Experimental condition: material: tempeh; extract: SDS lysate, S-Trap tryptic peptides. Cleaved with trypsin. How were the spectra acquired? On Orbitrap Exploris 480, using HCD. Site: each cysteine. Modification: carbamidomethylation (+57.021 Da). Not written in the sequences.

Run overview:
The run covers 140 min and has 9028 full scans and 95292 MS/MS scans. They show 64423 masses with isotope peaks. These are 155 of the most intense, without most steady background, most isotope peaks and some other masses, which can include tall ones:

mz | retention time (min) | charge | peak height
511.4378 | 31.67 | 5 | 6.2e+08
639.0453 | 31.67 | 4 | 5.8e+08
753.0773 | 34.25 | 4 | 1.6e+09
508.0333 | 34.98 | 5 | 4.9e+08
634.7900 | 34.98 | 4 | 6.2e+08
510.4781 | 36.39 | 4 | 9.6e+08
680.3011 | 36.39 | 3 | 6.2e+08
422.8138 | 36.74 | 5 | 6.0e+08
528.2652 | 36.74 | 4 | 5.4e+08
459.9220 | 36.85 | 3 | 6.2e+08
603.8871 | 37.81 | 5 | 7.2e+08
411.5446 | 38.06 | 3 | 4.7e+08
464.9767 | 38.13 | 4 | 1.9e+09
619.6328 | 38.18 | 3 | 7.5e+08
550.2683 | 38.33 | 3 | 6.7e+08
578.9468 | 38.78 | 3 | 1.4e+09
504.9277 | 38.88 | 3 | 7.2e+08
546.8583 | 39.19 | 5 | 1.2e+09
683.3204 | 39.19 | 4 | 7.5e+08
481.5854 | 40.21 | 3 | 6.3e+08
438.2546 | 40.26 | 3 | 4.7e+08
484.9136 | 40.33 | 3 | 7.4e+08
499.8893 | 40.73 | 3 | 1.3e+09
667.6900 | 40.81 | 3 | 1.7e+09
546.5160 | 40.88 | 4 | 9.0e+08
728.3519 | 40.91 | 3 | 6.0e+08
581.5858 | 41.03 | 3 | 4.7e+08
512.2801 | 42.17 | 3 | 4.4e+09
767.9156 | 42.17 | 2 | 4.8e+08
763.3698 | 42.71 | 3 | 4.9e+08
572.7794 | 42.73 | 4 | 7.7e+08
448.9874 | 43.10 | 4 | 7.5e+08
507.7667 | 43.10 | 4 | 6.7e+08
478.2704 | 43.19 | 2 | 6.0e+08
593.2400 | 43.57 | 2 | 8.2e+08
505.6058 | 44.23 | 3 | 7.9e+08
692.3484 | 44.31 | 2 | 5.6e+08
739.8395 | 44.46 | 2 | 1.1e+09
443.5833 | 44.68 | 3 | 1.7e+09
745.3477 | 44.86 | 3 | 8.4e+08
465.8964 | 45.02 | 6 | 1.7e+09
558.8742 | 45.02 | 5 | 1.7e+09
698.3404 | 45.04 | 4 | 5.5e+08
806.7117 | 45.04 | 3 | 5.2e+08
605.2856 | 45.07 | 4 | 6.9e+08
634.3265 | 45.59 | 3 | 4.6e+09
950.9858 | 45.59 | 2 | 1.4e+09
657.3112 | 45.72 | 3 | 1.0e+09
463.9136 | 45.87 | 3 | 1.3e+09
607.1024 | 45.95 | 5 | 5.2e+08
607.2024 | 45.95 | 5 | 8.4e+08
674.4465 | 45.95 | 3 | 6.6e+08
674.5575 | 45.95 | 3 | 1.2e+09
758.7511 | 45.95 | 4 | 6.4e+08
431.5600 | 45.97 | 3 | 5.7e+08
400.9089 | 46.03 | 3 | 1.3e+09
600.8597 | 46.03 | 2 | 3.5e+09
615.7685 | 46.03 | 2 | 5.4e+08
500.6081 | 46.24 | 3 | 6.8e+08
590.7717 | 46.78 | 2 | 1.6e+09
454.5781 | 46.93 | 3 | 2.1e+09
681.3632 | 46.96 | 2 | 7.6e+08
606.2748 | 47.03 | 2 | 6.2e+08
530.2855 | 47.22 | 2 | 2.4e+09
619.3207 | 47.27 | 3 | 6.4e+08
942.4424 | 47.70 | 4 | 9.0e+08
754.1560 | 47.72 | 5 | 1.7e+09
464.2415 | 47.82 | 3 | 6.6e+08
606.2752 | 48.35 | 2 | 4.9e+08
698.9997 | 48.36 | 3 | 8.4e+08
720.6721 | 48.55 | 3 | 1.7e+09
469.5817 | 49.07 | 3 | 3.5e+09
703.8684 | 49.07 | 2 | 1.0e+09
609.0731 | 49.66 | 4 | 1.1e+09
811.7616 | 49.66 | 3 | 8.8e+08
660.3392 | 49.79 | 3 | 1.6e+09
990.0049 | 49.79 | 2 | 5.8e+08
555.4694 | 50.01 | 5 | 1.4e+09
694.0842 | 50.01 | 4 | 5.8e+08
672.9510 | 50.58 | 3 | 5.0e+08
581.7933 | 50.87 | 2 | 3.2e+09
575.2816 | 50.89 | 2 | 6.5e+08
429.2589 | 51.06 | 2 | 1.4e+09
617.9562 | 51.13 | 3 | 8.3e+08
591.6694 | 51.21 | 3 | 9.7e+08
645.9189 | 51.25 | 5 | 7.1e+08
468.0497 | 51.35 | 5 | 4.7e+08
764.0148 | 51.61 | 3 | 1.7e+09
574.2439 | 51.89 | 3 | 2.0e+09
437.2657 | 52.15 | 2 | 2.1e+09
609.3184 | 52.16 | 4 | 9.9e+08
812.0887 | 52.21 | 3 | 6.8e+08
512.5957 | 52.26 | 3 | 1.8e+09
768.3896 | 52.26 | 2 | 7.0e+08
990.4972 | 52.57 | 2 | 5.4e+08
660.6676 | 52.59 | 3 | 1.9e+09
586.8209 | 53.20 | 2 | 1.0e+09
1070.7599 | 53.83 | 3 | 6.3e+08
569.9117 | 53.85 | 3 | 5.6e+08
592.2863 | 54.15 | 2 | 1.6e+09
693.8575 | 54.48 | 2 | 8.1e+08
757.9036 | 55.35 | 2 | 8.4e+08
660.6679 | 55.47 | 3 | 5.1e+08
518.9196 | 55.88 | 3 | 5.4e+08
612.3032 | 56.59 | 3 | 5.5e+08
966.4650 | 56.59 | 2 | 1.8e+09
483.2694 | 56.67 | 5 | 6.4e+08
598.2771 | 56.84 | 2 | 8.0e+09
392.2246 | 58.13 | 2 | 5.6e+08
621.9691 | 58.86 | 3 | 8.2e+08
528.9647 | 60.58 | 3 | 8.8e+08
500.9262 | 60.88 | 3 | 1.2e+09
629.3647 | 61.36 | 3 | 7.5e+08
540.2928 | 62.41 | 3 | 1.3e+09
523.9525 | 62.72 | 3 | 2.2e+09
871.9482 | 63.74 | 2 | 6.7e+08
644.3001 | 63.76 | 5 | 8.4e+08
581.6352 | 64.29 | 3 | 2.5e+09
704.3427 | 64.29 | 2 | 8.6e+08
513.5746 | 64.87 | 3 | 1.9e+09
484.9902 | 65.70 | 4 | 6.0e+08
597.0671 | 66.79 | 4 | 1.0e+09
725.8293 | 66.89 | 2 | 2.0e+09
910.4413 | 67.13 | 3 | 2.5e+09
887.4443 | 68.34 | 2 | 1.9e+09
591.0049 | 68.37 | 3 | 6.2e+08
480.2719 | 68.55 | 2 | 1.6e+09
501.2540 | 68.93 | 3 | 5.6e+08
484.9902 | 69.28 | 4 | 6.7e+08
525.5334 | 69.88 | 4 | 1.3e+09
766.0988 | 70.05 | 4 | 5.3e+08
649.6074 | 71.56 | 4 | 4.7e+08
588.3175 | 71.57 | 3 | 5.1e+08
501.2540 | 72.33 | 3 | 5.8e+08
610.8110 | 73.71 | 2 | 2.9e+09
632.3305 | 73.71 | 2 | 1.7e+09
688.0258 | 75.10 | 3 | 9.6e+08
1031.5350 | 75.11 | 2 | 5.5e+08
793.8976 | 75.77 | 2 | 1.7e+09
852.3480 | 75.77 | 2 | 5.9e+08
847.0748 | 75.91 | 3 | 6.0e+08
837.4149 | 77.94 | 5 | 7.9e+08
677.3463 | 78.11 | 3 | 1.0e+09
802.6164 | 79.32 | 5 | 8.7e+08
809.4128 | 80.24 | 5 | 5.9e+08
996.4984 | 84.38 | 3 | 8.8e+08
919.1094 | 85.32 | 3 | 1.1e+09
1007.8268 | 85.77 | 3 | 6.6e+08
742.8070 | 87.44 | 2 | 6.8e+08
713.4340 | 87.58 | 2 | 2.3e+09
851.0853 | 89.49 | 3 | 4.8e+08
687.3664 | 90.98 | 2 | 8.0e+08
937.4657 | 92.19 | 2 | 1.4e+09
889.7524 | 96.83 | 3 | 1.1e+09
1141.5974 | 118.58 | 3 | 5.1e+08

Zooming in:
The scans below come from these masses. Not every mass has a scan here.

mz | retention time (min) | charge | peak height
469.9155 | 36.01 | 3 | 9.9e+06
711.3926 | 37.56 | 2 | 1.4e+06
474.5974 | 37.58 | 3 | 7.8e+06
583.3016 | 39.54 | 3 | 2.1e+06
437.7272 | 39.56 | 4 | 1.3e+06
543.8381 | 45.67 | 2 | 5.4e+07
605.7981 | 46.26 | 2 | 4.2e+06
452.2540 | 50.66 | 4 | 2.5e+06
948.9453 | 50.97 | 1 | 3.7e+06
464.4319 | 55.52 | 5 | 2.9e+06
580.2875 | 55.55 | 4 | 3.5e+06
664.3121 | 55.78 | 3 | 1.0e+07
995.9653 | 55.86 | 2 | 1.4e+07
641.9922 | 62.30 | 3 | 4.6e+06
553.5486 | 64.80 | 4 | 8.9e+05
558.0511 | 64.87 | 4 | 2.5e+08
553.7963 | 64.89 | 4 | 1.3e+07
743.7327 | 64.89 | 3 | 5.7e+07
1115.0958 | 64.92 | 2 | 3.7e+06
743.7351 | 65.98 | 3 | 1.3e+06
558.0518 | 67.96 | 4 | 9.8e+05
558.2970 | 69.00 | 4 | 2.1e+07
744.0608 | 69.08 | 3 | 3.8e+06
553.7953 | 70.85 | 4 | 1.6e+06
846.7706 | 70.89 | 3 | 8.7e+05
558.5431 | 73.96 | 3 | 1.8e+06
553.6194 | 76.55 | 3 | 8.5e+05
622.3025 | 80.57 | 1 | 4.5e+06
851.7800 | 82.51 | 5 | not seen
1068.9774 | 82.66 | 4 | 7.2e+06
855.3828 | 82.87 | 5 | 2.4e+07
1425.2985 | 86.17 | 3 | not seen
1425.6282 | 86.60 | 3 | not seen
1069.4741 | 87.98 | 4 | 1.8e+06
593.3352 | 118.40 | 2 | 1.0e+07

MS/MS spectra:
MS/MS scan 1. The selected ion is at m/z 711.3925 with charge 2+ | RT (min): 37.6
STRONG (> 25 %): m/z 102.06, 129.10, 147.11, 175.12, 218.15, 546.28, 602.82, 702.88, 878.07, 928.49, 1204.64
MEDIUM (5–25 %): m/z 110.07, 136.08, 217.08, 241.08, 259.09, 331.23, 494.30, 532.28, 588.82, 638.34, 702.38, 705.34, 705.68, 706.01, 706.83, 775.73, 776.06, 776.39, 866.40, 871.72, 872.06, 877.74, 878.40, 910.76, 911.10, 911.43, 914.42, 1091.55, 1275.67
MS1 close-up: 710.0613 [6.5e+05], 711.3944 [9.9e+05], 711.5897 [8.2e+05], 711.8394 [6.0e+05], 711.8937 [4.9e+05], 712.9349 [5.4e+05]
Fragment assignments: y1+ +K = 147.11; y2+ +A = 218.15; y3+ +L = 331.23; y4+ +Y = 494.30; b8+ = 928.49; b9+ +Y = 1091.55; b9++ = 546.28; b10+ +L = 1204.64; b10++ = 602.82; b11+ +A = 1275.67; b11++ = 638.34; y1-H2O+ = 129.10; parent-H2O++ = 702.38; parent-NH3++ = 702.88; imm. E = 102.06; imm. Y = 136.08
First choice: RVSKDNVEYLAK
Match confidence: 90%

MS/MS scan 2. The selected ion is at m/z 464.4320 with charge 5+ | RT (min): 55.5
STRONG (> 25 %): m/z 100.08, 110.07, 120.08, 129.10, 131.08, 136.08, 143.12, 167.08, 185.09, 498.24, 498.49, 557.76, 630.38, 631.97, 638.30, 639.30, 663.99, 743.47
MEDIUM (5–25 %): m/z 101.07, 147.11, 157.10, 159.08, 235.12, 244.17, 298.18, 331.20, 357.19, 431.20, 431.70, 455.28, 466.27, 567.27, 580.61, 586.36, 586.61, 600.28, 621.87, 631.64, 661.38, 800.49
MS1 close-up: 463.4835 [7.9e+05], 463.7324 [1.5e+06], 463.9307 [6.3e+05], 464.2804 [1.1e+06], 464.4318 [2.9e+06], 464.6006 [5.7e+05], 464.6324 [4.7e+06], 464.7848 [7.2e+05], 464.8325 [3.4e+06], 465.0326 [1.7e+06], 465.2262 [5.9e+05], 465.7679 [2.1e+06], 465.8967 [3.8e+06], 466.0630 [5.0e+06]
Fragment assignments: y4+ = 567.27; y5+ +A = 638.30; y10++ = 557.76; y11++ +Y = 639.30; y16+++ = 631.64; y17+++ +P = 663.99; b2+ +AS = 159.08; a2+ = 131.08; imm. H = 110.07; imm. F = 120.08; imm. Y = 136.08; y16+++ iso1 = 631.97
First choice: ASGIPHEVHIYPGNAHAFMNR
Match confidence: 90%

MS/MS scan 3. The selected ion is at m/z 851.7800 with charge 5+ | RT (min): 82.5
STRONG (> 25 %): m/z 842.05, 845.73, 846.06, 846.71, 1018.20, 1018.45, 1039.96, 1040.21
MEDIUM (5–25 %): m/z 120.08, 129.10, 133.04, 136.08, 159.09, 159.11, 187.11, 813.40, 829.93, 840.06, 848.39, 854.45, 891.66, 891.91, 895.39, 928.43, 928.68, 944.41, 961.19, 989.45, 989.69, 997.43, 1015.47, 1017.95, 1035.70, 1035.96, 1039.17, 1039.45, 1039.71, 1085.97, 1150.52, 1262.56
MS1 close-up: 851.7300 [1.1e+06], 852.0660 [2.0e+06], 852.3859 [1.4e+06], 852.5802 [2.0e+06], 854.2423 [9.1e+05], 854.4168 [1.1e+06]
Fragment assignments: y9+ = 997.43; y17++ = 928.43; y20++ +AED = 1085.97; y23++ +PQQ = 1262.56; y23+++ = 842.05; y24+++ +C = 895.39; y25+++ +F = 944.41; b2+ +VS = 187.11; y11-NH3+ = 1150.52; a2+ = 159.11; parent-NH3^5 = 848.39; imm. F = 120.08; imm. C(cam) = 133.04; imm. Y = 136.08
First choice: VSDDEFNNYKLVFCPQQAEDDKCGDIGISIDHDDGT[Dehydrated]R
Match confidence: 10%
Runners-up: VSDDEFNNYKLVFCPQQAEDDKCGDIGIS[Dehydrated]IDHDDGTR (prob. 10%); VSDDEFNNYKLVFCPQQAEDDKCGDIGISID[Dehydrated]HDDGTR (prob. 5%); VSDDEFNNYKLVFCPQQAEDDKCGDIGISIDHD[Dehydrated]DGTR (prob. 5%)
The fragments leave the site open.

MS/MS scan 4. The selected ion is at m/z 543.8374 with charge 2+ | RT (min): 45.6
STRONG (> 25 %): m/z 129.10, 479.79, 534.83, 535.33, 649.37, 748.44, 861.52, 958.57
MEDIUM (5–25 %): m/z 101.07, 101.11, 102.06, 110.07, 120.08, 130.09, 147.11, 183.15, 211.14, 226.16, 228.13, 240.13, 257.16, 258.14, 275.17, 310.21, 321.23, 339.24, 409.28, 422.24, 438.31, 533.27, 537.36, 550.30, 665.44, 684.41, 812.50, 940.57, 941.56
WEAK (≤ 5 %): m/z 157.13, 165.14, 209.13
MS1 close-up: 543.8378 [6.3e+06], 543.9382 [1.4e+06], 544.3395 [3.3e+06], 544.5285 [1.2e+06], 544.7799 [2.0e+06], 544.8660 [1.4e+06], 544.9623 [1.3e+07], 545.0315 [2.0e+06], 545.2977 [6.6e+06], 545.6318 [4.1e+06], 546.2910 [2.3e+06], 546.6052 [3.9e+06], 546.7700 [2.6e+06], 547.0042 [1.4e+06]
Fragment assignments: y1+ +K = 147.11; y2+ +Q = 275.17; y3+ +F = 422.24; y4+ +Q = 550.30; y5+ +V = 649.37; y6+ +V = 748.44; y7+ +L = 861.52; y8+ +P = 958.57; y8++ = 479.79; b2+ +KP = 226.16; b3+ +L = 339.24; b4+ +V = 438.31; b6+ +VQ = 665.44; b7+ +F = 812.50; b8+ +Q = 940.57; y1-H2O+ = 129.10; y1-NH3+ = 130.09; y2-H2O+ = 257.16; y2-NH3+ = 258.14; y4-NH3+ = 533.27; b2-NH3+ = 209.13; b3-H2O+ = 321.23; b4-NH3++ = 211.14; a1+ = 101.11; parent-H2O++ = 534.83; parent-NH3++ = 535.33; int(VQ) = 228.13; int(PLV) = 310.21; int(PLVV) = 409.28; int(PLVVQF) = 684.41; imm. Q = 101.07; imm. F = 120.08
First choice: KPLVVQFQK
Match confidence: 99%

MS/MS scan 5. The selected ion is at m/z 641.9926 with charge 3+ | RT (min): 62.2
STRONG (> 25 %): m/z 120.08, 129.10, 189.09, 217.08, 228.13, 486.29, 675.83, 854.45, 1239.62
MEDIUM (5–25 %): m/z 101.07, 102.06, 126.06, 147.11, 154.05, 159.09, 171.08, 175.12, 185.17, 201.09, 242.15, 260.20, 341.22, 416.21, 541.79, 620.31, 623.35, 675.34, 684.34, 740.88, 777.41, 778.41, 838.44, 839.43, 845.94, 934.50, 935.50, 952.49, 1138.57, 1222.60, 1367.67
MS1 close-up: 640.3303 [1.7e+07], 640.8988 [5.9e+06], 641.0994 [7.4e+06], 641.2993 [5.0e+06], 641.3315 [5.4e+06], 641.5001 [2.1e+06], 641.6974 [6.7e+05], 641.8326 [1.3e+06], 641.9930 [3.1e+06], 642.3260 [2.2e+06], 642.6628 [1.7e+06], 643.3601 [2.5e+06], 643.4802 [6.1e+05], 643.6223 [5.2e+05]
Fragment assignments: y1+ +K = 147.11; y2+ +L = 260.20; y4+ +PE = 486.29; y5+ +H = 623.35; y7+ +SQ = 838.44; y8+ +N = 952.49; y9+ +W = 1138.57; y10+ +T = 1239.62; y10++ = 620.31; y11+ +Q = 1367.67; y11++ = 684.34; y12++ +I = 740.88; y15++ +GGL = 854.45; b2+ +SE = 217.08; y1-H2O+ = 129.10; y10-NH3+ = 1222.60; y11-H2O++ = 675.34; y11-NH3++ = 675.83; y15-NH3++ = 845.94; a2+ = 189.09; int(GGL) = 228.13; int(IQ) = 242.15; int(GGLI) = 341.22; imm. Q = 101.07; imm. E = 102.06; imm. W = 159.09
First choice: SEGGLIQTWNSQHPELK
Match confidence: 99%

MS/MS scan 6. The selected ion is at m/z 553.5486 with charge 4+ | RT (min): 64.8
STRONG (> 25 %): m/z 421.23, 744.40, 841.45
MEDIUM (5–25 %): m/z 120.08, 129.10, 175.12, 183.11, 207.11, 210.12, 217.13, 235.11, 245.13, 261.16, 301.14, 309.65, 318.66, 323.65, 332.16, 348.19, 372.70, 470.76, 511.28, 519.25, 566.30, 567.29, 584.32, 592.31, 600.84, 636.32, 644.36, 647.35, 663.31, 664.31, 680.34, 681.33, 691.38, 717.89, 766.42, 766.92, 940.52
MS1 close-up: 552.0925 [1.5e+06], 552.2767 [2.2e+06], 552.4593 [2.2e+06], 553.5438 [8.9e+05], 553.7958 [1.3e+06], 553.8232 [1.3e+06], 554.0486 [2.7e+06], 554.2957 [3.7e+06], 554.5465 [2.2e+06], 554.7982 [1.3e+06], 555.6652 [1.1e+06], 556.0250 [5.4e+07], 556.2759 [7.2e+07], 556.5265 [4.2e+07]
Fragment assignments: nothing assigned
First choice: unknown

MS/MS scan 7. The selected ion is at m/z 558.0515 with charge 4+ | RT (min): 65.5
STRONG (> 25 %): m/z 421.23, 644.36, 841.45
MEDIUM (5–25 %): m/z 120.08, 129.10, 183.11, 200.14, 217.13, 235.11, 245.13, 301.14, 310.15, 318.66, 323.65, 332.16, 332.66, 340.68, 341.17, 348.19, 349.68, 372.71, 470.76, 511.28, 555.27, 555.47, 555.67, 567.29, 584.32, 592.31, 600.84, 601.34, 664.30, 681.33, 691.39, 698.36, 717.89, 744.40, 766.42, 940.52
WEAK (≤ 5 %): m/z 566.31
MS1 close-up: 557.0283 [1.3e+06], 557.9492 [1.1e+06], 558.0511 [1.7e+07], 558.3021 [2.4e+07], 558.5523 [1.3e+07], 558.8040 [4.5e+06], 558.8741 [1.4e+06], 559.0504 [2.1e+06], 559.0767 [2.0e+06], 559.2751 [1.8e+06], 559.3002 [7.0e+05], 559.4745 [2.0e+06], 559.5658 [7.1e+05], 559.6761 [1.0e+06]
Fragment assignments: y6+ = 744.40; y6++ = 372.71; y7+ +P = 841.45; y7++ = 421.23; y8+ +V = 940.52; y8++ = 470.76; y10++ +FL = 600.84; y11++ +S = 644.36; y12++ +F = 717.89; y13++ +P = 766.42; y13+++ = 511.28; b5+ = 584.32; b6+ +N = 698.36; b6++ = 349.68; b5-H2O+ = 566.31; b5-NH3+ = 567.29; b6-NH3+ = 681.33; b6-H2O++ = 340.68; b6-NH3++ = 341.17; a2+ = 200.14; int(PF-CO) = 217.13; int(FS) = 235.11; int(PF) = 245.13; int(PFS) = 332.16; int(SFL) = 348.19; int(PFSFL) = 592.31; int(PFSFLV) = 691.39; imm. F = 120.08; y10++ iso1 = 601.34
First choice: QVKNNNPFSFLVPPKESQR
Match confidence: 90%

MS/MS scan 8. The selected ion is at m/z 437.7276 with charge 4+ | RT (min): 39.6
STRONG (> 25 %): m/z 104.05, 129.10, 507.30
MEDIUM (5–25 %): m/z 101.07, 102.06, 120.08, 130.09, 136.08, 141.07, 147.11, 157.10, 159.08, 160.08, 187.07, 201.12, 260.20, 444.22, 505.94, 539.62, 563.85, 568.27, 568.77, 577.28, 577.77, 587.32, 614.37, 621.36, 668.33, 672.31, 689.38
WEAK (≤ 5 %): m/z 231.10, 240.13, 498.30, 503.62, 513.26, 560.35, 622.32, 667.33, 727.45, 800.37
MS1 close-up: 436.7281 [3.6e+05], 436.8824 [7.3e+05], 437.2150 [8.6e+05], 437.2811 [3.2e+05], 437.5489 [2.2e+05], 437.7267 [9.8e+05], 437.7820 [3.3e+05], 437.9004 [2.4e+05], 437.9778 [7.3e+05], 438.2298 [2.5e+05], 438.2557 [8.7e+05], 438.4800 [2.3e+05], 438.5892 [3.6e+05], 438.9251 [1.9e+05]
Fragment assignments: y1+ +K = 147.11; y6+ = 689.38; y10++ = 587.32; y13+++ +ARD = 505.94; y14+++ +T = 539.62; b6+ = 672.31; y1-H2O+ = 129.10; y1-NH3+ = 130.09; int(TARD) = 444.22; imm. Q = 101.07; imm. E = 102.06; imm. M = 104.05
First choice: MTARDPMQKELATQK
Match confidence: 99%

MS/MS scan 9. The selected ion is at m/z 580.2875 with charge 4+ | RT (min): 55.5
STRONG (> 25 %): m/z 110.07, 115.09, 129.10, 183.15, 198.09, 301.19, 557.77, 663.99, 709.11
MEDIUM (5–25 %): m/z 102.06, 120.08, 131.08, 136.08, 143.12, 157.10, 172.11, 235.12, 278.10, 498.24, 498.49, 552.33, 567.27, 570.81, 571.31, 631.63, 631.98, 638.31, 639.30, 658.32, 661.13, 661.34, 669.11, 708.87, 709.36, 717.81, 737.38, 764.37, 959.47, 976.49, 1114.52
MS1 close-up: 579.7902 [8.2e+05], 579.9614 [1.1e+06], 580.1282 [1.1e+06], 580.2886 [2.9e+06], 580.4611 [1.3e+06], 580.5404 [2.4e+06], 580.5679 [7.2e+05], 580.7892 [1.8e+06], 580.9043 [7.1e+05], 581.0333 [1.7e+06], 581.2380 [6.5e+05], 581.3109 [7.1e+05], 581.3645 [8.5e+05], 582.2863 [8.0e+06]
Same neutral mass as scan 2, at another charge and at about the same time. Shared peaks include scan 2's y4+, y5+, y10++, y11++ and y17+++.
Fragment assignments: y4+ = 567.27; y5+ +A = 638.31; y10+ = 1114.52; y10++ = 557.77; y11++ +Y = 639.30; y13++ +HI = 764.37; y17+++ = 663.99; b3-H2O+ = 198.09; a2+ = 131.08; imm. E = 102.06; imm. H = 110.07; imm. F = 120.08; imm. Y = 136.08
First choice: ASGIPHEVHIYPGNAHAFMNR
Match confidence: 90%

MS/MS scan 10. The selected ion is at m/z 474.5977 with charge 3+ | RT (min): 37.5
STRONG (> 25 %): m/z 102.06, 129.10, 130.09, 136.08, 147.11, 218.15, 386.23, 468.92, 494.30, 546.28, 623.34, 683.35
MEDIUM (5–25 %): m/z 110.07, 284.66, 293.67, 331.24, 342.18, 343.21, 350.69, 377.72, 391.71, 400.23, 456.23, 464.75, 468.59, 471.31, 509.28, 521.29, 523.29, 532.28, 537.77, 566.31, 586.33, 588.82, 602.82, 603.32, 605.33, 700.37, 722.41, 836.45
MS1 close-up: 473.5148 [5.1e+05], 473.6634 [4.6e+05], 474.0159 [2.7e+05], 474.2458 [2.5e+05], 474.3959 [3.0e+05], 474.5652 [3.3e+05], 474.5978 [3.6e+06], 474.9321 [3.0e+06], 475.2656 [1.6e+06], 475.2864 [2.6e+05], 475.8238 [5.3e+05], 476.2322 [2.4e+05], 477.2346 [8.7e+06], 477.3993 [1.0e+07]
The same neutral mass as scan 1, at another charge and at about the same time. Recurring here: that scan's b9++, b10++, y1+, y2+, y3+ and y4+.
Fragment assignments: y1+ +K = 147.11; y2+ +A = 218.15; y3+ +L = 331.24; y4+ +Y = 494.30; y5+ +E = 623.34; y6+ +V = 722.41; y7+ +N = 836.45; b3+ +RVS = 343.21; b4+ +K = 471.31; b5+ +D = 586.33; b5++ = 293.67; b6+ +N = 700.37; b6++ = 350.69; b7++ +V = 400.23; b8++ +E = 464.75; b9++ +Y = 546.28; b10++ +L = 602.82; y1-H2O+ = 129.10; y1-NH3+ = 130.09; y5-H2O+ = 605.33; b5-H2O++ = 284.66; b6-NH3+ = 683.35; b6-NH3++ = 342.18; b7-NH3++ = 391.71; b8-NH3++ = 456.23; b9-NH3++ = 537.77; parent-H2O+++ = 468.59; parent-NH3+++ = 468.92; imm. E = 102.06; imm. Y = 136.08
First choice: RVSKDNVEYLAK
Match confidence: 99%

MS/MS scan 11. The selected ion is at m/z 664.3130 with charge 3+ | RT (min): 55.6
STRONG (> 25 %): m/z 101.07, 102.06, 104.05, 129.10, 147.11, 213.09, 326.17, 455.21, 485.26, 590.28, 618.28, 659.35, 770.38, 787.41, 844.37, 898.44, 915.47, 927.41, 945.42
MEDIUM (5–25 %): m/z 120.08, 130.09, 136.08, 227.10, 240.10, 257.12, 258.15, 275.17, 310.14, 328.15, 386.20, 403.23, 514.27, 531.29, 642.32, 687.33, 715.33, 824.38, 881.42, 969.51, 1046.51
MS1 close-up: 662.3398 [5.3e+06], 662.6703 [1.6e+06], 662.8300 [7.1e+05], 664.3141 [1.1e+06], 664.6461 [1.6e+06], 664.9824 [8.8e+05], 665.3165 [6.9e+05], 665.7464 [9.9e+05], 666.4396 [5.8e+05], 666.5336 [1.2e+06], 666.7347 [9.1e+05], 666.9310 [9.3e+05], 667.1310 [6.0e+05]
Fragment assignments: y1+ +K = 147.11; y2+ +Q = 275.17; y3+ +Q = 403.23; y4+ +Q = 531.29; y5+ +Q = 659.35; y6+ +Q = 787.41; y7+ +Q = 915.47; y8+ +M = 1046.51; y11++ +PET = 687.33; b2+ +PD = 213.09; b3+ +I = 326.17; b4+ +E = 455.21; b5+ +Y = 618.28; b6+ +P = 715.33; b7+ +E = 844.37; b8+ +T = 945.42; y1-H2O+ = 129.10; y1-NH3+ = 130.09; y2-NH3+ = 258.15; y3-NH3+ = 386.20; y4-NH3+ = 514.27; y5-NH3+ = 642.32; y6-NH3+ = 770.38; y7-NH3+ = 898.44; y13-H2O++ = 824.38; y14-NH3++ = 881.42; b8-H2O+ = 927.41; a5+ = 590.28; int(PE) = 227.10; int(QQ) = 257.12; int(PET-H2O) = 310.14; int(PET) = 328.15; imm. Q = 101.07; imm. E = 102.06; imm. M = 104.05; imm. Y = 136.08
First choice: PDIEYPETMQQQQQQK
Match confidence: 99%

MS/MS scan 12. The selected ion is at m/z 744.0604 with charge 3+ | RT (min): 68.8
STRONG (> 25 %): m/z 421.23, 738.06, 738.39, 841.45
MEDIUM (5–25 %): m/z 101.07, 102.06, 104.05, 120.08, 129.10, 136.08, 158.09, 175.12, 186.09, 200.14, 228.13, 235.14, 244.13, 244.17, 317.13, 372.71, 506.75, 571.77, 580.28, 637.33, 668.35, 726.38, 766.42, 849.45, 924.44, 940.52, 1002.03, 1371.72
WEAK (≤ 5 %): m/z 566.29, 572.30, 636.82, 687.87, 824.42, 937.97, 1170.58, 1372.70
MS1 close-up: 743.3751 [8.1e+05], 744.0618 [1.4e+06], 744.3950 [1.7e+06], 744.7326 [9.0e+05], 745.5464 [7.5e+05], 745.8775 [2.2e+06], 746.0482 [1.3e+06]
Fragment assignments: y1+ +R = 175.12; y6++ = 372.71; y7+ +P = 841.45; y7++ = 421.23; y8+ +V = 940.52; y13++ = 766.42; y16++ +N[Deamidated]NN = 937.97; y17++ +K = 1002.03; y17+++ = 668.35; b2+ +QV = 228.13; y1-NH3+ = 158.09; y7-NH3+ = 824.42; b9-H2O++ = 506.75; b10-H2O++ = 580.28; b11-H2O++ = 636.82; b12-H2O+ = 1371.72; b12-NH3+ = 1372.70; a1+ = 101.07; a2+ = 200.14; parent-H2O+++ = 738.06; parent-NH3+++ = 738.39; int(KN[Deamidated]) = 244.13; imm. E = 102.06; imm. F = 120.08; b11-H2O++ iso1 = 637.33
First choice: QVKN[Deamidated]NNPFSFLVPPKESQR
Match confidence: 35%
Runners-up: QVKNN[Deamidated]NPFSFLVPPKESQR (prob. 30%); QVKNNN[Deamidated]PFSFLVPPKESQR (prob. 20%)
The fragments leave the site open.

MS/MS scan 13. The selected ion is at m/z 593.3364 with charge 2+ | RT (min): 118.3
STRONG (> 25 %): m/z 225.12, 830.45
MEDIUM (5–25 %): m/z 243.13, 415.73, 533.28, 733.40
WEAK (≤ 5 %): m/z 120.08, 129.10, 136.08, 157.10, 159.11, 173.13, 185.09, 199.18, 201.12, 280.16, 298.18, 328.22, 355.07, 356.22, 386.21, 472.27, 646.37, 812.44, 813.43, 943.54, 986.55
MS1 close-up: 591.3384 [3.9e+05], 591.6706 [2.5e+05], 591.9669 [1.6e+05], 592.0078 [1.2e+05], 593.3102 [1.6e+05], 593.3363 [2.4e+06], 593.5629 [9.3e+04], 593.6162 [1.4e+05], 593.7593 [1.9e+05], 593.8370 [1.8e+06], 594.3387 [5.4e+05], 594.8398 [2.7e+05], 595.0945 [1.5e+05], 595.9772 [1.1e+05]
Fragment assignments: y4+ = 386.21; y5+ +F = 533.28; y6+ +I = 646.37; y7+ +S = 733.40; y8+ +P = 830.45; y8++ = 415.73; y9+ +I = 943.54; y9++ = 472.27; b2+ +[Acetyl]-SL = 243.13; b3+ +I = 356.22; y8-H2O+ = 812.44; y8-NH3+ = 813.43; b2-H2O+ = 225.12; a3+ = 328.22; int(PS-CO) = 157.10; int(SI-CO) = 173.13; int(PS) = 185.09; int(SI) = 201.12; int(IPS-H2O) = 280.16; int(IPS) = 298.18; imm. F = 120.08
First choice: [Acetyl]-SLIPSIFGGPR
Match confidence: 99%

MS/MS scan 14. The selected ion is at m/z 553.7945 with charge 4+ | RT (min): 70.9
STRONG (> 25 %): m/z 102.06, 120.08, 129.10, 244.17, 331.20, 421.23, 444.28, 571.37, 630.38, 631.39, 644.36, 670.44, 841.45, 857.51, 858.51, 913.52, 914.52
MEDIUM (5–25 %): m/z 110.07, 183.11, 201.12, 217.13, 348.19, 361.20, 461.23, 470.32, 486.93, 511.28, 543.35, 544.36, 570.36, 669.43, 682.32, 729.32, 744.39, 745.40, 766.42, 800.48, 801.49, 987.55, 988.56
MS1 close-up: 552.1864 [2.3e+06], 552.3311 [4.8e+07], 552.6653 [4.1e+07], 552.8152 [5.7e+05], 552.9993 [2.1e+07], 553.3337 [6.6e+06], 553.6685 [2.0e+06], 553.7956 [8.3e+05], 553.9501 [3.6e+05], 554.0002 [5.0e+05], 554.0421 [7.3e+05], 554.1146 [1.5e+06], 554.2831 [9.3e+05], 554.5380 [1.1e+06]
Relative to scan 7, this peptide measures about 17.03 Da lighter. The peaks in common include scan 7's y7+, y7++, y11++, y13++ and y13+++.
Fragment assignments: y7+ = 841.45; y7++ = 421.23; y11++ = 644.36; y13++ +PF = 766.42; y13+++ = 511.28; a2+ = 183.11; int(SFL) = 348.19; imm. E = 102.06; imm. F = 120.08
First choice: [Gln->pyro-Glu]-QVKNNNPFSFLVPPKESQR
Match confidence: 60%
Probably co-isolated: KQIVTVEGGLSVISPK (3+, m/z 552.33): y2+ = 244.17; y3+ = 331.20; y4+ = 444.28; y5+ = 543.35; b5+ = 570.36; y6+ = 630.38; b6+ = 669.43; y9+ = 857.51

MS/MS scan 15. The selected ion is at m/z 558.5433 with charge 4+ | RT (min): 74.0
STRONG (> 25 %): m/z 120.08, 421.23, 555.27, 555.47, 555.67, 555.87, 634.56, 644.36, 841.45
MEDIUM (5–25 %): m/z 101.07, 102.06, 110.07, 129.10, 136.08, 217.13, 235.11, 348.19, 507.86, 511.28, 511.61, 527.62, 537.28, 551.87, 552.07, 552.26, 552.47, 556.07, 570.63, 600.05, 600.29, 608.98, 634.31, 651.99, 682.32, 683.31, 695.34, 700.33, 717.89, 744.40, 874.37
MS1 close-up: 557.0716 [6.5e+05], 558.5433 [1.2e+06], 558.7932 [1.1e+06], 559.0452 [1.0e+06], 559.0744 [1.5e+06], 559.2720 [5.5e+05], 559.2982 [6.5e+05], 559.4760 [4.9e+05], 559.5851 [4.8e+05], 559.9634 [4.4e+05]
Fragment assignments: y6+ = 744.40; y7+ +P = 841.45; y7++ = 421.23; y11++ = 644.36; y12++ +F = 717.89; y13+++ +P = 511.28; b6+ = 700.33; b6-H2O+ = 682.32; a1+ = 101.07; int(SFL) = 348.19; imm. E = 102.06; imm. F = 120.08; y13+++ iso1 = 511.61
First choice: QVKN[Deamidated]NN[Deamidated]PFSFLVPPKESQR
Match confidence: 25%
Runners-up: QVKNN[Deamidated]N[Deamidated]PFSFLVPPKESQR (prob. 25%); QVKN[Deamidated]N[Deamidated]NPFSFLVPPKESQR (prob. 15%); Q[Deamidated]VKNNN[Deamidated]PFSFLVPPKESQR (prob. 10%)
The fragments leave the site open.

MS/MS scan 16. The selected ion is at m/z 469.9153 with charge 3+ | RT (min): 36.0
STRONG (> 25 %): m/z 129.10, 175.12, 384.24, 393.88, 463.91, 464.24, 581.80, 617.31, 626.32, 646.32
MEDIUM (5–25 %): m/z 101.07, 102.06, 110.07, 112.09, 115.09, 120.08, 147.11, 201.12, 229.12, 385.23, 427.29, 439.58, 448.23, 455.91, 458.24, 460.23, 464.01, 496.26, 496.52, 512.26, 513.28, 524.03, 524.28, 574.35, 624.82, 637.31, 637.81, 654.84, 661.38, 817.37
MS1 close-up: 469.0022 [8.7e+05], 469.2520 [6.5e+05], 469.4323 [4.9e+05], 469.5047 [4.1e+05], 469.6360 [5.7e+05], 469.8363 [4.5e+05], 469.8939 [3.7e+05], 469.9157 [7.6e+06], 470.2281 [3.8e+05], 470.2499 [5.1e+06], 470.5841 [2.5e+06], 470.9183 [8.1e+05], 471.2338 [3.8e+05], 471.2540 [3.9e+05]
Fragment assignments: y1+ +R = 175.12; y7++ = 448.23; y8++ +Q = 512.26; y9+++ +R = 393.88; y10++ +E = 654.84; b2+ +VE = 229.12; b4+ +RQ = 513.28; b7+ +CGS = 817.37; b10++ +FLR = 617.31; y3-NH3+ = 427.29; y4-NH3+ = 574.35; y5-NH3+ = 661.38; y9-NH3++ = 581.80; y10-NH3++ = 646.32; a2+ = 201.12; parent-H2O+++ = 463.91; parent-NH3+++ = 464.24; imm. Q = 101.07; imm. E = 102.06; imm. R-NH3 = 112.09; imm. F = 120.08
First choice: VERQCGSFLRR
Match confidence: 99%

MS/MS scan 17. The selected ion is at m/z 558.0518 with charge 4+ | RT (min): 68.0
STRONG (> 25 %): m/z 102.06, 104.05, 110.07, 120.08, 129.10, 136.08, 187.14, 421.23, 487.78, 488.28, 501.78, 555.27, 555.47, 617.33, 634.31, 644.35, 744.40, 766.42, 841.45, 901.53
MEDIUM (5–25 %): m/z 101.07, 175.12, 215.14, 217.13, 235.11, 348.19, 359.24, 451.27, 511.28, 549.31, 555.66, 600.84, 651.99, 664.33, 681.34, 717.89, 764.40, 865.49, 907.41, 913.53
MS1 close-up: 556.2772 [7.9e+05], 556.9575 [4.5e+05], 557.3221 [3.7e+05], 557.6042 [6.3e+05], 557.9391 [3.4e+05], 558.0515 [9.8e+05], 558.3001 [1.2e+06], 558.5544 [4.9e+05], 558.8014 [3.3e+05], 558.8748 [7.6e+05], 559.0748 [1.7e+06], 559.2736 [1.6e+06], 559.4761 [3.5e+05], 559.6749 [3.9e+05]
Same precursor as scan 7, but 2 min later. The peaks in common include scan 7's y6+, y7+, y7++, y10++, y11++, y12++, y13++ and y13+++.
Fragment assignments: y1+ +R = 175.12; y6+ = 744.40; y7+ +P = 841.45; y7++ = 421.23; y10++ +FLV = 600.84; y11++ +S = 644.35; y12++ +F = 717.89; y13++ +P = 766.42; y13+++ = 511.28; b6-NH3+ = 681.34; a1+ = 101.07; int(SFL) = 348.19; imm. E = 102.06; imm. F = 120.08
First choice: QVKNNNPFSFLVPPKESQR
Match confidence: 90%

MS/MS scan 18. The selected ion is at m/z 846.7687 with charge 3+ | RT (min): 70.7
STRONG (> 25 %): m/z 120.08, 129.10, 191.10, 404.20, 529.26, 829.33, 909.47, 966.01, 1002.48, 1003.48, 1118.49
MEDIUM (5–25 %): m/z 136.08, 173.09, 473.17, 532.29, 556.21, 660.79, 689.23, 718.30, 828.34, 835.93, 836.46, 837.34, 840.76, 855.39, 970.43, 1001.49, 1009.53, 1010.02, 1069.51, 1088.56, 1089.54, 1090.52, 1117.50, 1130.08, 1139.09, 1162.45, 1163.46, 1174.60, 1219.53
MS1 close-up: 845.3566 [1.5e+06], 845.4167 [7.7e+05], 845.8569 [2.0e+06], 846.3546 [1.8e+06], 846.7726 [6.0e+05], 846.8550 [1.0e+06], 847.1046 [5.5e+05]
Fragment assignments: y2+ +TA = 191.10; b16++ = 835.93; b17++ +F = 909.47; b18++ +L = 966.01; b19++ +S = 1009.53; b21++ +SA = 1088.56; b22++ +T = 1139.09; b23++ +A = 1174.60; y2-H2O+ = 173.09; b22-H2O++ = 1130.08; parent-H2O+++ = 840.76; imm. F = 120.08
First choice: LLGCHGPLANRQPGQAFLSSATATA
Match confidence: 90%

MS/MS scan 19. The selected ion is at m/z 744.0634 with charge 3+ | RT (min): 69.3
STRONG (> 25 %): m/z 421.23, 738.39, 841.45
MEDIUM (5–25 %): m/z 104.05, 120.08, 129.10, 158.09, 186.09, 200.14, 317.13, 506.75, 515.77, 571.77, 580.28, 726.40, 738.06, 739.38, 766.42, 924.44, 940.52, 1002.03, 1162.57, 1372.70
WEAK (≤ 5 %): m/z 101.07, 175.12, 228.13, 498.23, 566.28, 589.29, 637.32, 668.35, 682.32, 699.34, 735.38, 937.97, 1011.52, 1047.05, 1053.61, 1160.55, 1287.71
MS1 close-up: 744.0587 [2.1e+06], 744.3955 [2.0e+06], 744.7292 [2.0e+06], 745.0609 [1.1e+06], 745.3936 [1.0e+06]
Fragment assignments: y1+ +R = 175.12; y7+ = 841.45; y7++ = 421.23; y8+ +V = 940.52; y9+ +L = 1053.61; y11+ +SF = 1287.71; y13++ +PF = 766.42; y16++ +N[Deamidated]NN = 937.97; y17++ +K = 1002.03; y17+++ = 668.35; b2+ +QV = 228.13; b6+ = 699.34; b10++ = 589.29; y1-NH3+ = 158.09; b6-NH3+ = 682.32; b9-H2O++ = 506.75; b10-NH3+ = 1160.55; b10-H2O++ = 580.28; b11-NH3++ = 637.32; b12-NH3+ = 1372.70; b13-NH3++ = 735.38; a1+ = 101.07; a2+ = 200.14; parent-H2O+++ = 738.06; parent-NH3+++ = 738.39; imm. F = 120.08
First choice: QVKN[Deamidated]NNPFSFLVPPKESQR
Match confidence: 35%
Runners-up: QVKNNN[Deamidated]PFSFLVPPKESQR (prob. 30%); QVKNN[Deamidated]NPFSFLVPPKESQR (prob. 20%)
The fragments leave the site open.

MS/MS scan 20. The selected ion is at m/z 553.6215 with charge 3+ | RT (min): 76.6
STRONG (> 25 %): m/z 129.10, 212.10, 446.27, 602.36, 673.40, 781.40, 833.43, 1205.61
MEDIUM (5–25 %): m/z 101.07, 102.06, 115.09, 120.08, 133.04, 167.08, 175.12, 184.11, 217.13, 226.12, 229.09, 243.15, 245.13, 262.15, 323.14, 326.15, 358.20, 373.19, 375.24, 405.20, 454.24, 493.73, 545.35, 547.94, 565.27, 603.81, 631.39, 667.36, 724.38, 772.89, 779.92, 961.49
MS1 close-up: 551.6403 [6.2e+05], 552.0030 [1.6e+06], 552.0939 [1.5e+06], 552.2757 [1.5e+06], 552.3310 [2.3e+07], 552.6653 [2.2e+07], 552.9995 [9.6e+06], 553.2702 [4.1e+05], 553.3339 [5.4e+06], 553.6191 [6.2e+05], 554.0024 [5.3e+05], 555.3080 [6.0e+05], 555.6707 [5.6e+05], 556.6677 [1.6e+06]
Fragment assignments: y1+ +R = 175.12; y2+ +S = 262.15; y3+ +L = 375.24; y4+ +A = 446.27; y5+ +V = 545.35; y6+ +G = 602.36; y7+ +A = 673.40; y8+ +C = 833.43; y9+ +Q = 961.49; y11+ +PF = 1205.61; y12++ +K = 667.36; y13++ +N = 724.38; y14++ +N = 781.40; b2+ +PN = 212.10; b3+ +N = 326.15; b4+ +K = 454.24; b8++ = 493.73; y2-NH3+ = 245.13; y14-NH3++ = 772.89; b7-NH3++ = 405.20; a2+ = 184.11; parent-NH3+++ = 547.94; int(NN) = 229.09; int(NK) = 243.15; int(PFQ) = 373.19; imm. Q = 101.07; imm. F = 120.08; imm. C(cam) = 133.04
First choice: PNNKPFQCAGVALSR
Match confidence: 99%

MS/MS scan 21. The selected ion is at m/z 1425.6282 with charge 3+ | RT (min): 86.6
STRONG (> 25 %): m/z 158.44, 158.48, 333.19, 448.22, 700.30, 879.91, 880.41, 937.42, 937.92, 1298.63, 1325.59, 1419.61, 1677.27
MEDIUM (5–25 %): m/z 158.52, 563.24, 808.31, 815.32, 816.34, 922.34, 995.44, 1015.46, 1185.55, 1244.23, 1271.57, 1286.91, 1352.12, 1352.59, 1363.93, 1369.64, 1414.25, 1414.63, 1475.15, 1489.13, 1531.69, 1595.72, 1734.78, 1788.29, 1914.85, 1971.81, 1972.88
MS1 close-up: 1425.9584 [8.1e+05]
Fragment assignments: y3+ +GTR = 333.19; y4+ +D = 448.22; y5+ +D = 563.24; y6+ +H = 700.30; y7+ +D = 815.32; y9+ +SI = 1015.46; y11+ +GI = 1185.55; y12+ +I = 1298.63; y16++ = 879.91; y17++ +D = 937.42; y26++ = 1475.15; y27++ +L = 1531.69; y28++ +K = 1595.72; y29++ +Y = 1677.27; y30++ +N[Deamidated] = 1734.78; b8+ = 922.34; b25++ = 1489.13; b31++ = 1788.29; b34++ +HDD = 1971.81; parent-H2O+++ = 1419.61; y16++ iso1 = 880.41; y17++ iso1 = 937.92
First choice: VSDDEFNN[Deamidated]YKLVFCPQ[Deamidated]QAEDDKCGDIGISIDHDDGTR
Match confidence: 35%
Runners-up: VSDDEFNN[Deamidated]YKLVFCPQQ[Deamidated]AEDDKCGDIGISIDHDDGTR (prob. 30%); VSDDEFNNYKLVFCPQ[Deamidated]QAEDDKCGDIGISIDHDDGTR as its M+1 isotope (prob. 5%); VSDDEFN[Deamidated]NYKLVFCPQ[Deamidated]QAEDDKCGDIGISIDHDDGTR (prob. 5%)

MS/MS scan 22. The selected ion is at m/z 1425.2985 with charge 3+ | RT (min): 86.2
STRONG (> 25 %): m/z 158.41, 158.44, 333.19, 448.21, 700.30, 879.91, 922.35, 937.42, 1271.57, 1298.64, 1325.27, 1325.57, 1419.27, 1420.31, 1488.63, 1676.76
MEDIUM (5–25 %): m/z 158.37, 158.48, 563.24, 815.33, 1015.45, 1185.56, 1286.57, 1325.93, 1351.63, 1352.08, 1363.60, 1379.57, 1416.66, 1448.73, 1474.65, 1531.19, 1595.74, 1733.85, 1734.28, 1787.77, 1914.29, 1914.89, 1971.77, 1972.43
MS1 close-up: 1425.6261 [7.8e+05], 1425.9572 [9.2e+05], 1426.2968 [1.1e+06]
Fragment assignments: y3+ +GTR = 333.19; y4+ +D = 448.21; y5+ +D = 563.24; y6+ +H = 700.30; y7+ +D = 815.33; y9+ +SI = 1015.45; y11+ +GI = 1185.56; y12+ +I = 1298.64; y16++ = 879.91; y17++ +D = 937.42; y23++ = 1271.57; y26++ +VFC = 1474.65; y27++ +L = 1531.19; y29++ +YK = 1676.76; y30++ +N[Deamidated] = 1734.28; b8+ = 922.35; b25++ = 1488.63; b31++ = 1787.77; parent-H2O+++ = 1419.27
First choice: VSDDEFNN[Deamidated]YKLVFCPQQAEDDKCGDIGISIDHDDGTR
Match confidence: 85%

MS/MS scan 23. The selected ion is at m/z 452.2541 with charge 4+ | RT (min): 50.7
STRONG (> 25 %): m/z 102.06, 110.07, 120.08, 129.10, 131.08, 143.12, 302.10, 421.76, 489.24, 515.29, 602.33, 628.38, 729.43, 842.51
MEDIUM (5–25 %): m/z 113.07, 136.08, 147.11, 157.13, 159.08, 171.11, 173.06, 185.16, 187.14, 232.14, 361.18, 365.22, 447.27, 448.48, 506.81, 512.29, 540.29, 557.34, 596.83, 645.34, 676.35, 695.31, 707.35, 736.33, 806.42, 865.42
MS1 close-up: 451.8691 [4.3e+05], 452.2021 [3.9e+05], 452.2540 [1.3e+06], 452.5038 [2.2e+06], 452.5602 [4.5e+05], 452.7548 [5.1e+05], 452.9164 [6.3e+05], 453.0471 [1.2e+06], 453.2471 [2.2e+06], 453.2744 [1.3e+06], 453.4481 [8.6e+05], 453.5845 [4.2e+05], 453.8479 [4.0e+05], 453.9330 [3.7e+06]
Fragment assignments: y1+ +K = 147.11; y4+ +DRP = 515.29; y5+ +L = 628.38; y6+ +T = 729.43; y6++ = 365.22; y7+ +I = 842.51; y7++ = 421.76; y9++ +AV = 506.81; b2+ +GT = 159.08; b7+ = 695.31; b9+ +VA = 865.42; y1-H2O+ = 129.10; a2+ = 131.08; imm. H = 110.07
First choice: GTVHQN[Deamidated]GVAVITLDRPK
Match confidence: 85%
Runners-up: GTVHQ[Deamidated]NGVAVITLDRPK (prob. 5%)
The fragments leave the site open.

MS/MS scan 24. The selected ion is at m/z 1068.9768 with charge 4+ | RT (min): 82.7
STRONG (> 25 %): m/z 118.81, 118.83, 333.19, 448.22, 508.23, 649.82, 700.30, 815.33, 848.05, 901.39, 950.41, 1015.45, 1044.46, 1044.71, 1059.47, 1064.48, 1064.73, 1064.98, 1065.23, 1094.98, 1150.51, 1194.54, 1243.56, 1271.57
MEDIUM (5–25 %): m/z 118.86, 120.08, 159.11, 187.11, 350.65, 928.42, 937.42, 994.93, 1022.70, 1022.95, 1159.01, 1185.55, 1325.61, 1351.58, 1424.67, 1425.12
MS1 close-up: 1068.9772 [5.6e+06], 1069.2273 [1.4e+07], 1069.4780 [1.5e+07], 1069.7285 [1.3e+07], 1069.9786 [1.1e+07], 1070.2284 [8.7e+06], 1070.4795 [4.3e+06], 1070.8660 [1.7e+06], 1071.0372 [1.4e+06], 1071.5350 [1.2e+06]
Relative to scan 22, the neutral mass is about 1.00 Da lighter. Shared peaks include scan 22's y3+, y4+, y6+, y7+, y9+, y11+, y17++ and y23++.
Fragment assignments: y3+ +GTR = 333.19; y4+ +D = 448.22; y6+ +HD = 700.30; y6++ = 350.65; y7+ +D = 815.33; y8+ +I = 928.42; y9+ +S = 1015.45; y9++ = 508.23; y11+ +GI = 1185.55; y12++ +I = 649.82; y17++ = 937.42; y18++ +D = 994.93; y19++ +E = 1059.47; y20++ +A = 1094.98; y21++ +Q = 1159.01; y23++ +PQ = 1271.57; y23+++ = 848.05; y24++ +C = 1351.58; y24+++ = 901.39; y25++ +F = 1425.12; y25+++ = 950.41; b2+ +VS = 187.11; b11+ = 1325.61; b12+ +V = 1424.67; y21-NH3++ = 1150.51; a2+ = 159.11; parent-H2O++++ = 1064.48; parent-NH3++++ = 1064.73; imm. F = 120.08; parent-NH3++++ iso1 = 1064.98; parent-NH3++++ iso2 = 1065.23
First choice: VSDDEFNNYKLVFCPQQAEDDKCGDIGISIDHDDGTR
Match confidence: 99%

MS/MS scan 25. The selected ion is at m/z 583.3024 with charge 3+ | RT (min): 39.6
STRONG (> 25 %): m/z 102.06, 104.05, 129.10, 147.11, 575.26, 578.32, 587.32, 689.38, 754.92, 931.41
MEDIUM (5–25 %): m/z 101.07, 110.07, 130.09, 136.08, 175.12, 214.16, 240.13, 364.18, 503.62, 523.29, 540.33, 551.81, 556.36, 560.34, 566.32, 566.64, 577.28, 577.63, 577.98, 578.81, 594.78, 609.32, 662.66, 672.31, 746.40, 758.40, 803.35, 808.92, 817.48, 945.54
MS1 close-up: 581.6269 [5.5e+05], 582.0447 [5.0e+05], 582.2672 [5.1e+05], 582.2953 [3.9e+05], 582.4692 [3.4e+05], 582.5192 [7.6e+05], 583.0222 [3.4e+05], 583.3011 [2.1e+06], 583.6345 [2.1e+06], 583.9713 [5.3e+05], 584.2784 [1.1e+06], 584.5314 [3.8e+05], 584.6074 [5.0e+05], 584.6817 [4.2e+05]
The same neutral mass as scan 8, in a different charge state and at about the same time. The peaks in common include scan 8's b6+, y1+, y6+ and y10++.
Fragment assignments: y1+ +K = 147.11; y5+ = 560.34; y6+ +E = 689.38; y7+ +K = 817.48; y8+ +Q = 945.54; y10++ +PM = 587.32; y13++ +ARD = 758.40; y14++ +T = 808.92; b5+ = 575.26; b6+ +P = 672.31; b7+ +M = 803.35; b8+ +Q = 931.41; b10++ +KE = 594.78; y1-H2O+ = 129.10; y1-NH3+ = 130.09; y10-NH3++ = 578.81; parent-NH3+++ = 577.63; imm. Q = 101.07; imm. E = 102.06; imm. M = 104.05
First choice: MTARDPMQKELATQK
Match confidence: 99%

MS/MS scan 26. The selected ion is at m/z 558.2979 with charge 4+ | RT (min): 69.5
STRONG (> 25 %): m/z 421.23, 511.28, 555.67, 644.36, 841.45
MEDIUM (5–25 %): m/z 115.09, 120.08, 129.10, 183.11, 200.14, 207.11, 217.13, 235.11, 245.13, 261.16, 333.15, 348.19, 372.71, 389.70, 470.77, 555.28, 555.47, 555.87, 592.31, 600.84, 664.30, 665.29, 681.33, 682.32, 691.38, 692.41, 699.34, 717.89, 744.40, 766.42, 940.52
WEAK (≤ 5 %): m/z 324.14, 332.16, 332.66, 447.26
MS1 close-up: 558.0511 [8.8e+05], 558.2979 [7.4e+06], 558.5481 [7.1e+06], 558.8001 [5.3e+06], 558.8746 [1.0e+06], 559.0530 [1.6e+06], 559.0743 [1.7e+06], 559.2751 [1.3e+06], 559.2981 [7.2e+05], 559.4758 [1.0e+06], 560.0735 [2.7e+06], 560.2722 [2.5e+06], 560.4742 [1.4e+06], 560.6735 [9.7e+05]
Fragment assignments: y6+ = 744.40; y6++ = 372.71; y7+ +P = 841.45; y7++ = 421.23; y8+ +V = 940.52; y8++ = 470.77; y10++ +FL = 600.84; y11++ +S = 644.36; y12++ +F = 717.89; y13++ +P = 766.42; y13+++ = 511.28; b6+ = 699.34; b6-H2O+ = 681.33; b6-NH3+ = 682.32; b7-H2O++ = 389.70; a2+ = 200.14; int(FS-CO) = 207.11; int(PF-CO) = 217.13; int(FS) = 235.11; int(PF) = 245.13; int(FL) = 261.16; int(PFS) = 332.16; int(SFL) = 348.19; int(SFLV) = 447.26; int(PFSFL) = 592.31; int(PFSFLV) = 691.38; imm. F = 120.08
First choice: QVKNNN[Deamidated]PFSFLVPPKESQR
Match confidence: 25%
Runners-up: QVKNN[Deamidated]NPFSFLVPPKESQR (prob. 25%); QVKN[Deamidated]NNPFSFLVPPKESQR (prob. 20%); Q[Deamidated]VKNNNPFSFLVPPKESQR (prob. 15%)
The fragments leave the site open.

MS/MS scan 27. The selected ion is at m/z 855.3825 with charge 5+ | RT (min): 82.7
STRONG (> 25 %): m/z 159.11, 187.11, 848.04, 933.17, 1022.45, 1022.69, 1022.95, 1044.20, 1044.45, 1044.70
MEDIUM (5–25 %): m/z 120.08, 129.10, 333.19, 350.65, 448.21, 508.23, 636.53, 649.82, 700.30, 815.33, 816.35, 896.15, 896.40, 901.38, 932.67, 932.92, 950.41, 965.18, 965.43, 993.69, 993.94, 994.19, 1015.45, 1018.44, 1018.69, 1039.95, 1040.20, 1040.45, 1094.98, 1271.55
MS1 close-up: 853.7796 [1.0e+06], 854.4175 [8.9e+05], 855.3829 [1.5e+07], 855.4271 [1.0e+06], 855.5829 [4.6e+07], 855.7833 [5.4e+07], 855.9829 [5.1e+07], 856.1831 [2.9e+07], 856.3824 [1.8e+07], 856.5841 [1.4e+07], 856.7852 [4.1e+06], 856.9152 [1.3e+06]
The same neutral mass as scan 24, in a different charge state and at about the same time. The peaks in common include that scan's y9+, y9++, y12++, y20++, y23++, y23+++, y24+++ and y25+++.
Fragment assignments: y3+ +GTR = 333.19; y4+ +D = 448.21; y6+ +HD = 700.30; y6++ = 350.65; y7+ +D = 815.33; y9+ +SI = 1015.45; y9++ = 508.23; y12++ +IGI = 649.82; y20++ = 1094.98; y23++ +PQQ = 1271.55; y23+++ = 848.04; y24+++ +C = 901.38; y25+++ +F = 950.41; b2+ +VS = 187.11; a2+ = 159.11; imm. F = 120.08
First choice: VSDDEFNNYKLVFCPQQAEDDKCGDIGISIDHDDGTR
Match confidence: 90%

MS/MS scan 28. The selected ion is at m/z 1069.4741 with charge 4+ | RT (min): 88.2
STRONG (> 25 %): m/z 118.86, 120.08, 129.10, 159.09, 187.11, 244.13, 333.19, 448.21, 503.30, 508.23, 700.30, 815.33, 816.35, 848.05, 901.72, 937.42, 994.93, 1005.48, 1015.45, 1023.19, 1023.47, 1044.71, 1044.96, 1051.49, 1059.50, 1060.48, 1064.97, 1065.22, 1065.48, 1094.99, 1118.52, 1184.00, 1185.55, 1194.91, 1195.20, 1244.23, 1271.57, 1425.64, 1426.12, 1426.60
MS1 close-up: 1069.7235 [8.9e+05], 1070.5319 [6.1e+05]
Fragment assignments: y3+ +GTR = 333.19; y4+ +D = 448.21; y6+ +HD = 700.30; y7+ +D = 815.33; y9+ +SI = 1015.45; y9++ = 508.23; y11+ +GI = 1185.55; y17++ = 937.42; y18++ +D = 994.93; y23++ = 1271.57; y23+++ = 848.05; b2+ +VS = 187.11; b12+ = 1425.64; parent-NH3++++ = 1064.97; int(DK) = 244.13; imm. F = 120.08; parent-NH3++++ iso1 = 1065.22; parent-NH3++++ iso2 = 1065.48
First choice: VSDDEFNN[Deamidated]YKLVFCPQQAEDDKCGDIGISIDHDDGTR as its M+1 isotope
Match confidence: 85%

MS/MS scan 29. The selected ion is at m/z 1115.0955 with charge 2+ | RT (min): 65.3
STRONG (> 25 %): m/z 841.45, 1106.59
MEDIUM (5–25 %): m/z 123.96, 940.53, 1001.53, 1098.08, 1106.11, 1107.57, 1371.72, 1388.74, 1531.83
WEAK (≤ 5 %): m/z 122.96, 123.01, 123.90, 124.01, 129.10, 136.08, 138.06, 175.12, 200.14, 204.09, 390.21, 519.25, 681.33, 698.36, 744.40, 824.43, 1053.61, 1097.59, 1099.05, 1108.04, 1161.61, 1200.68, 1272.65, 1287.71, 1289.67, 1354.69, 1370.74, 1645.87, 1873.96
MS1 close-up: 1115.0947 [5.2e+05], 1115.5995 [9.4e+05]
Same neutral mass as scan 7, at another charge and at about the same time. Recurring here: scan 7's b6+, y6+, y7+ and y8+.
Fragment assignments: y1+ +R = 175.12; y3+ +SQ = 390.21; y4+ +E = 519.25; y6+ +PK = 744.40; y7+ +P = 841.45; y8+ +V = 940.53; y9+ +L = 1053.61; y10+ +F = 1200.68; y11+ +S = 1287.71; y13+ +PF = 1531.83; y14+ +N = 1645.87; y16+ +NN = 1873.96; y17++ +K = 1001.53; b6+ = 698.36; b11+ = 1289.67; b12+ +V = 1388.74; y7-NH3+ = 824.43; b6-NH3+ = 681.33; b11-NH3+ = 1272.65; b12-H2O+ = 1370.74; b12-NH3+ = 1371.72; a2+ = 200.14; parent-NH3++ = 1106.59
First choice: QVKNNNPFSFLVPPKESQR
Match confidence: 99%

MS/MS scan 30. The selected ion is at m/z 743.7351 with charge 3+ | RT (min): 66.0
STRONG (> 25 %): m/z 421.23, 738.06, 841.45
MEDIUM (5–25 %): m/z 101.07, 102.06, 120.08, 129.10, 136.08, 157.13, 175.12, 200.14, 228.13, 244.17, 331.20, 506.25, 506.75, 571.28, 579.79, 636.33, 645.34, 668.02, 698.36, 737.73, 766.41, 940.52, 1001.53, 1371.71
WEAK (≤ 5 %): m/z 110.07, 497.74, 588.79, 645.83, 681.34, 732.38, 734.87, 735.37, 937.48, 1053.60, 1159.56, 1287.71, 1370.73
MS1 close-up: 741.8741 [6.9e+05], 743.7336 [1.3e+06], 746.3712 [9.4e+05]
The same neutral mass as scan 17, in a different charge state, but 2 min earlier. Recurring here: scan 17's y1+, y7+, y7++ and y13++.
Fragment assignments: y1+ +R = 175.12; y7+ = 841.45; y7++ = 421.23; y8+ +V = 940.52; y9+ +L = 1053.60; y11+ +SF = 1287.71; y13++ +PF = 766.41; y16++ +NNN = 937.48; y17++ +K = 1001.53; y17+++ = 668.02; b2+ +QV = 228.13; b6+ = 698.36; b10++ = 588.79; b11++ +L = 645.34; b6-NH3+ = 681.34; b9-H2O++ = 506.25; b10-NH3+ = 1159.56; b10-H2O++ = 579.79; b11-H2O++ = 636.33; b12-H2O+ = 1370.73; b12-NH3+ = 1371.71; a1+ = 101.07; a2+ = 200.14; parent-H2O+++ = 737.73; parent-NH3+++ = 738.06; imm. E = 102.06; imm. F = 120.08; b9-H2O++ iso1 = 506.75
First choice: QVKNNNPFSFLVPPKESQR
Match confidence: 90%

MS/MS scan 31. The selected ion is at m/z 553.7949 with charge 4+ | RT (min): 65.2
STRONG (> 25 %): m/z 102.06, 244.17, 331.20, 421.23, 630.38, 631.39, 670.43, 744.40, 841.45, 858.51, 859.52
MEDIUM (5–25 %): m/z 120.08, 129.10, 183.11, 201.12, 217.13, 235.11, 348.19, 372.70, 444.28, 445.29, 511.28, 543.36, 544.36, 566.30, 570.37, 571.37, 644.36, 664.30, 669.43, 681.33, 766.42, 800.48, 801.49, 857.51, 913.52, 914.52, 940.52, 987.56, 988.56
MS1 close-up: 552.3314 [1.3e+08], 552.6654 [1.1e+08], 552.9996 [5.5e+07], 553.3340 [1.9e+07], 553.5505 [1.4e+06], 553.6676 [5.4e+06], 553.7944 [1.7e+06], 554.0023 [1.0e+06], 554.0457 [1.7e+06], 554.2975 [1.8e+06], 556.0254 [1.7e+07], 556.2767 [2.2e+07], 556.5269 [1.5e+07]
Against scan 29, this peptide measures about 17.03 Da lighter. Recurring here: scan 29's y6+, y7+ and y8+. Moved by the same mass: scan 29's b6+ to 681.33.
Fragment assignments: y6+ = 744.40; y6++ = 372.70; y7+ +P = 841.45; y7++ = 421.23; y8+ +V = 940.52; y11++ +SFL = 644.36; y13++ +PF = 766.42; y13+++ = 511.28; b6+ = 681.33; b6-NH3+ = 664.30; a2+ = 183.11; int(SFL) = 348.19; imm. E = 102.06; imm. F = 120.08
First choice: [Gln->pyro-Glu]-QVKNNNPFSFLVPPKESQR
Match confidence: 90%
Probably co-isolated: KQIVTVEGGLSVISPK (3+, m/z 552.33): y2+ = 244.17; y3+ = 331.20; y4+ = 444.28; b5+ = 570.37; y6+ = 630.38; b6+ = 669.43; y9+ = 857.51

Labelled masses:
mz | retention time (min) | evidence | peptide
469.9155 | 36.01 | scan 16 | VERQCGSFLRR
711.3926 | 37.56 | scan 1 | RVSKDNVEYLAK
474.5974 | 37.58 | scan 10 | RVSKDNVEYLAK
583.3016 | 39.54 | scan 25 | MTARDPMQKELATQK
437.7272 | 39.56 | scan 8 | MTARDPMQKELATQK
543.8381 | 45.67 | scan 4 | KPLVVQFQK
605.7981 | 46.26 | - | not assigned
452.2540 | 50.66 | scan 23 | GTVHQN[Deamidated]GVAVITLDRPK (site uncertain)
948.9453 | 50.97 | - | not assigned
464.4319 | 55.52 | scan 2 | ASGIPHEVHIYPGNAHAFMNR
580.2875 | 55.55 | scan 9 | ASGIPHEVHIYPGNAHAFMNR
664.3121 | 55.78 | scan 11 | PDIEYPETMQQQQQQK
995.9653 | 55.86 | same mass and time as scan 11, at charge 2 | PDIEYPETMQQQQQQK
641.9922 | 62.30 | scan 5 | SEGGLIQTWNSQHPELK
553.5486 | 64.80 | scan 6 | not assigned
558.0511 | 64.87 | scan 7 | QVKNNNPFSFLVPPKESQR
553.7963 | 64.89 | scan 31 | [Gln->pyro-Glu]-QVKNNNPFSFLVPPKESQR
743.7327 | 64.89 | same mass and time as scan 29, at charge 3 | QVKNNNPFSFLVPPKESQR
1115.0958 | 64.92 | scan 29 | QVKNNNPFSFLVPPKESQR
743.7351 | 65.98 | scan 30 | QVKNNNPFSFLVPPKESQR
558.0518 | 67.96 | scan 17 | QVKNNNPFSFLVPPKESQR
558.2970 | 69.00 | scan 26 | QVKNNN[Deamidated]PFSFLVPPKESQR (site uncertain)
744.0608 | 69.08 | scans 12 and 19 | QVKN[Deamidated]NNPFSFLVPPKESQR (site uncertain)
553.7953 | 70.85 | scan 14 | [Gln->pyro-Glu]-QVKNNNPFSFLVPPKESQR (uncertain)
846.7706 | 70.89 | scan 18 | LLGCHGPLANRQPGQAFLSSATATA
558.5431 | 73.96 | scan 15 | QVKN[Deamidated]NN[Deamidated]PFSFLVPPKESQR (only a guess)
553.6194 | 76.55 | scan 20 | PNNKPFQCAGVALSR
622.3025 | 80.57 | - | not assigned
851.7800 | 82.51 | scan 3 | VSDDEFNNYKLVFCPQQAEDDKCGDIGISIDHDDGT[Dehydrated]R (only a guess)
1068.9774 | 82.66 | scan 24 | VSDDEFNNYKLVFCPQQAEDDKCGDIGISIDHDDGTR
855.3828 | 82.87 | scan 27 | VSDDEFNNYKLVFCPQQAEDDKCGDIGISIDHDDGTR
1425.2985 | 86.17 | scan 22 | VSDDEFNN[Deamidated]YKLVFCPQQAEDDKCGDIGISIDHDDGTR
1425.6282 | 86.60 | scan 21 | VSDDEFNN[Deamidated]YKLVFCPQ[Deamidated]QAEDDKCGDIGISIDHDDGTR (only a guess)
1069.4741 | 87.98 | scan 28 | VSDDEFNN[Deamidated]YKLVFCPQQAEDDKCGDIGISIDHDDGTR as its M+1 isotope
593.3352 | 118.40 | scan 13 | [Acetyl]-SLIPSIFGGPR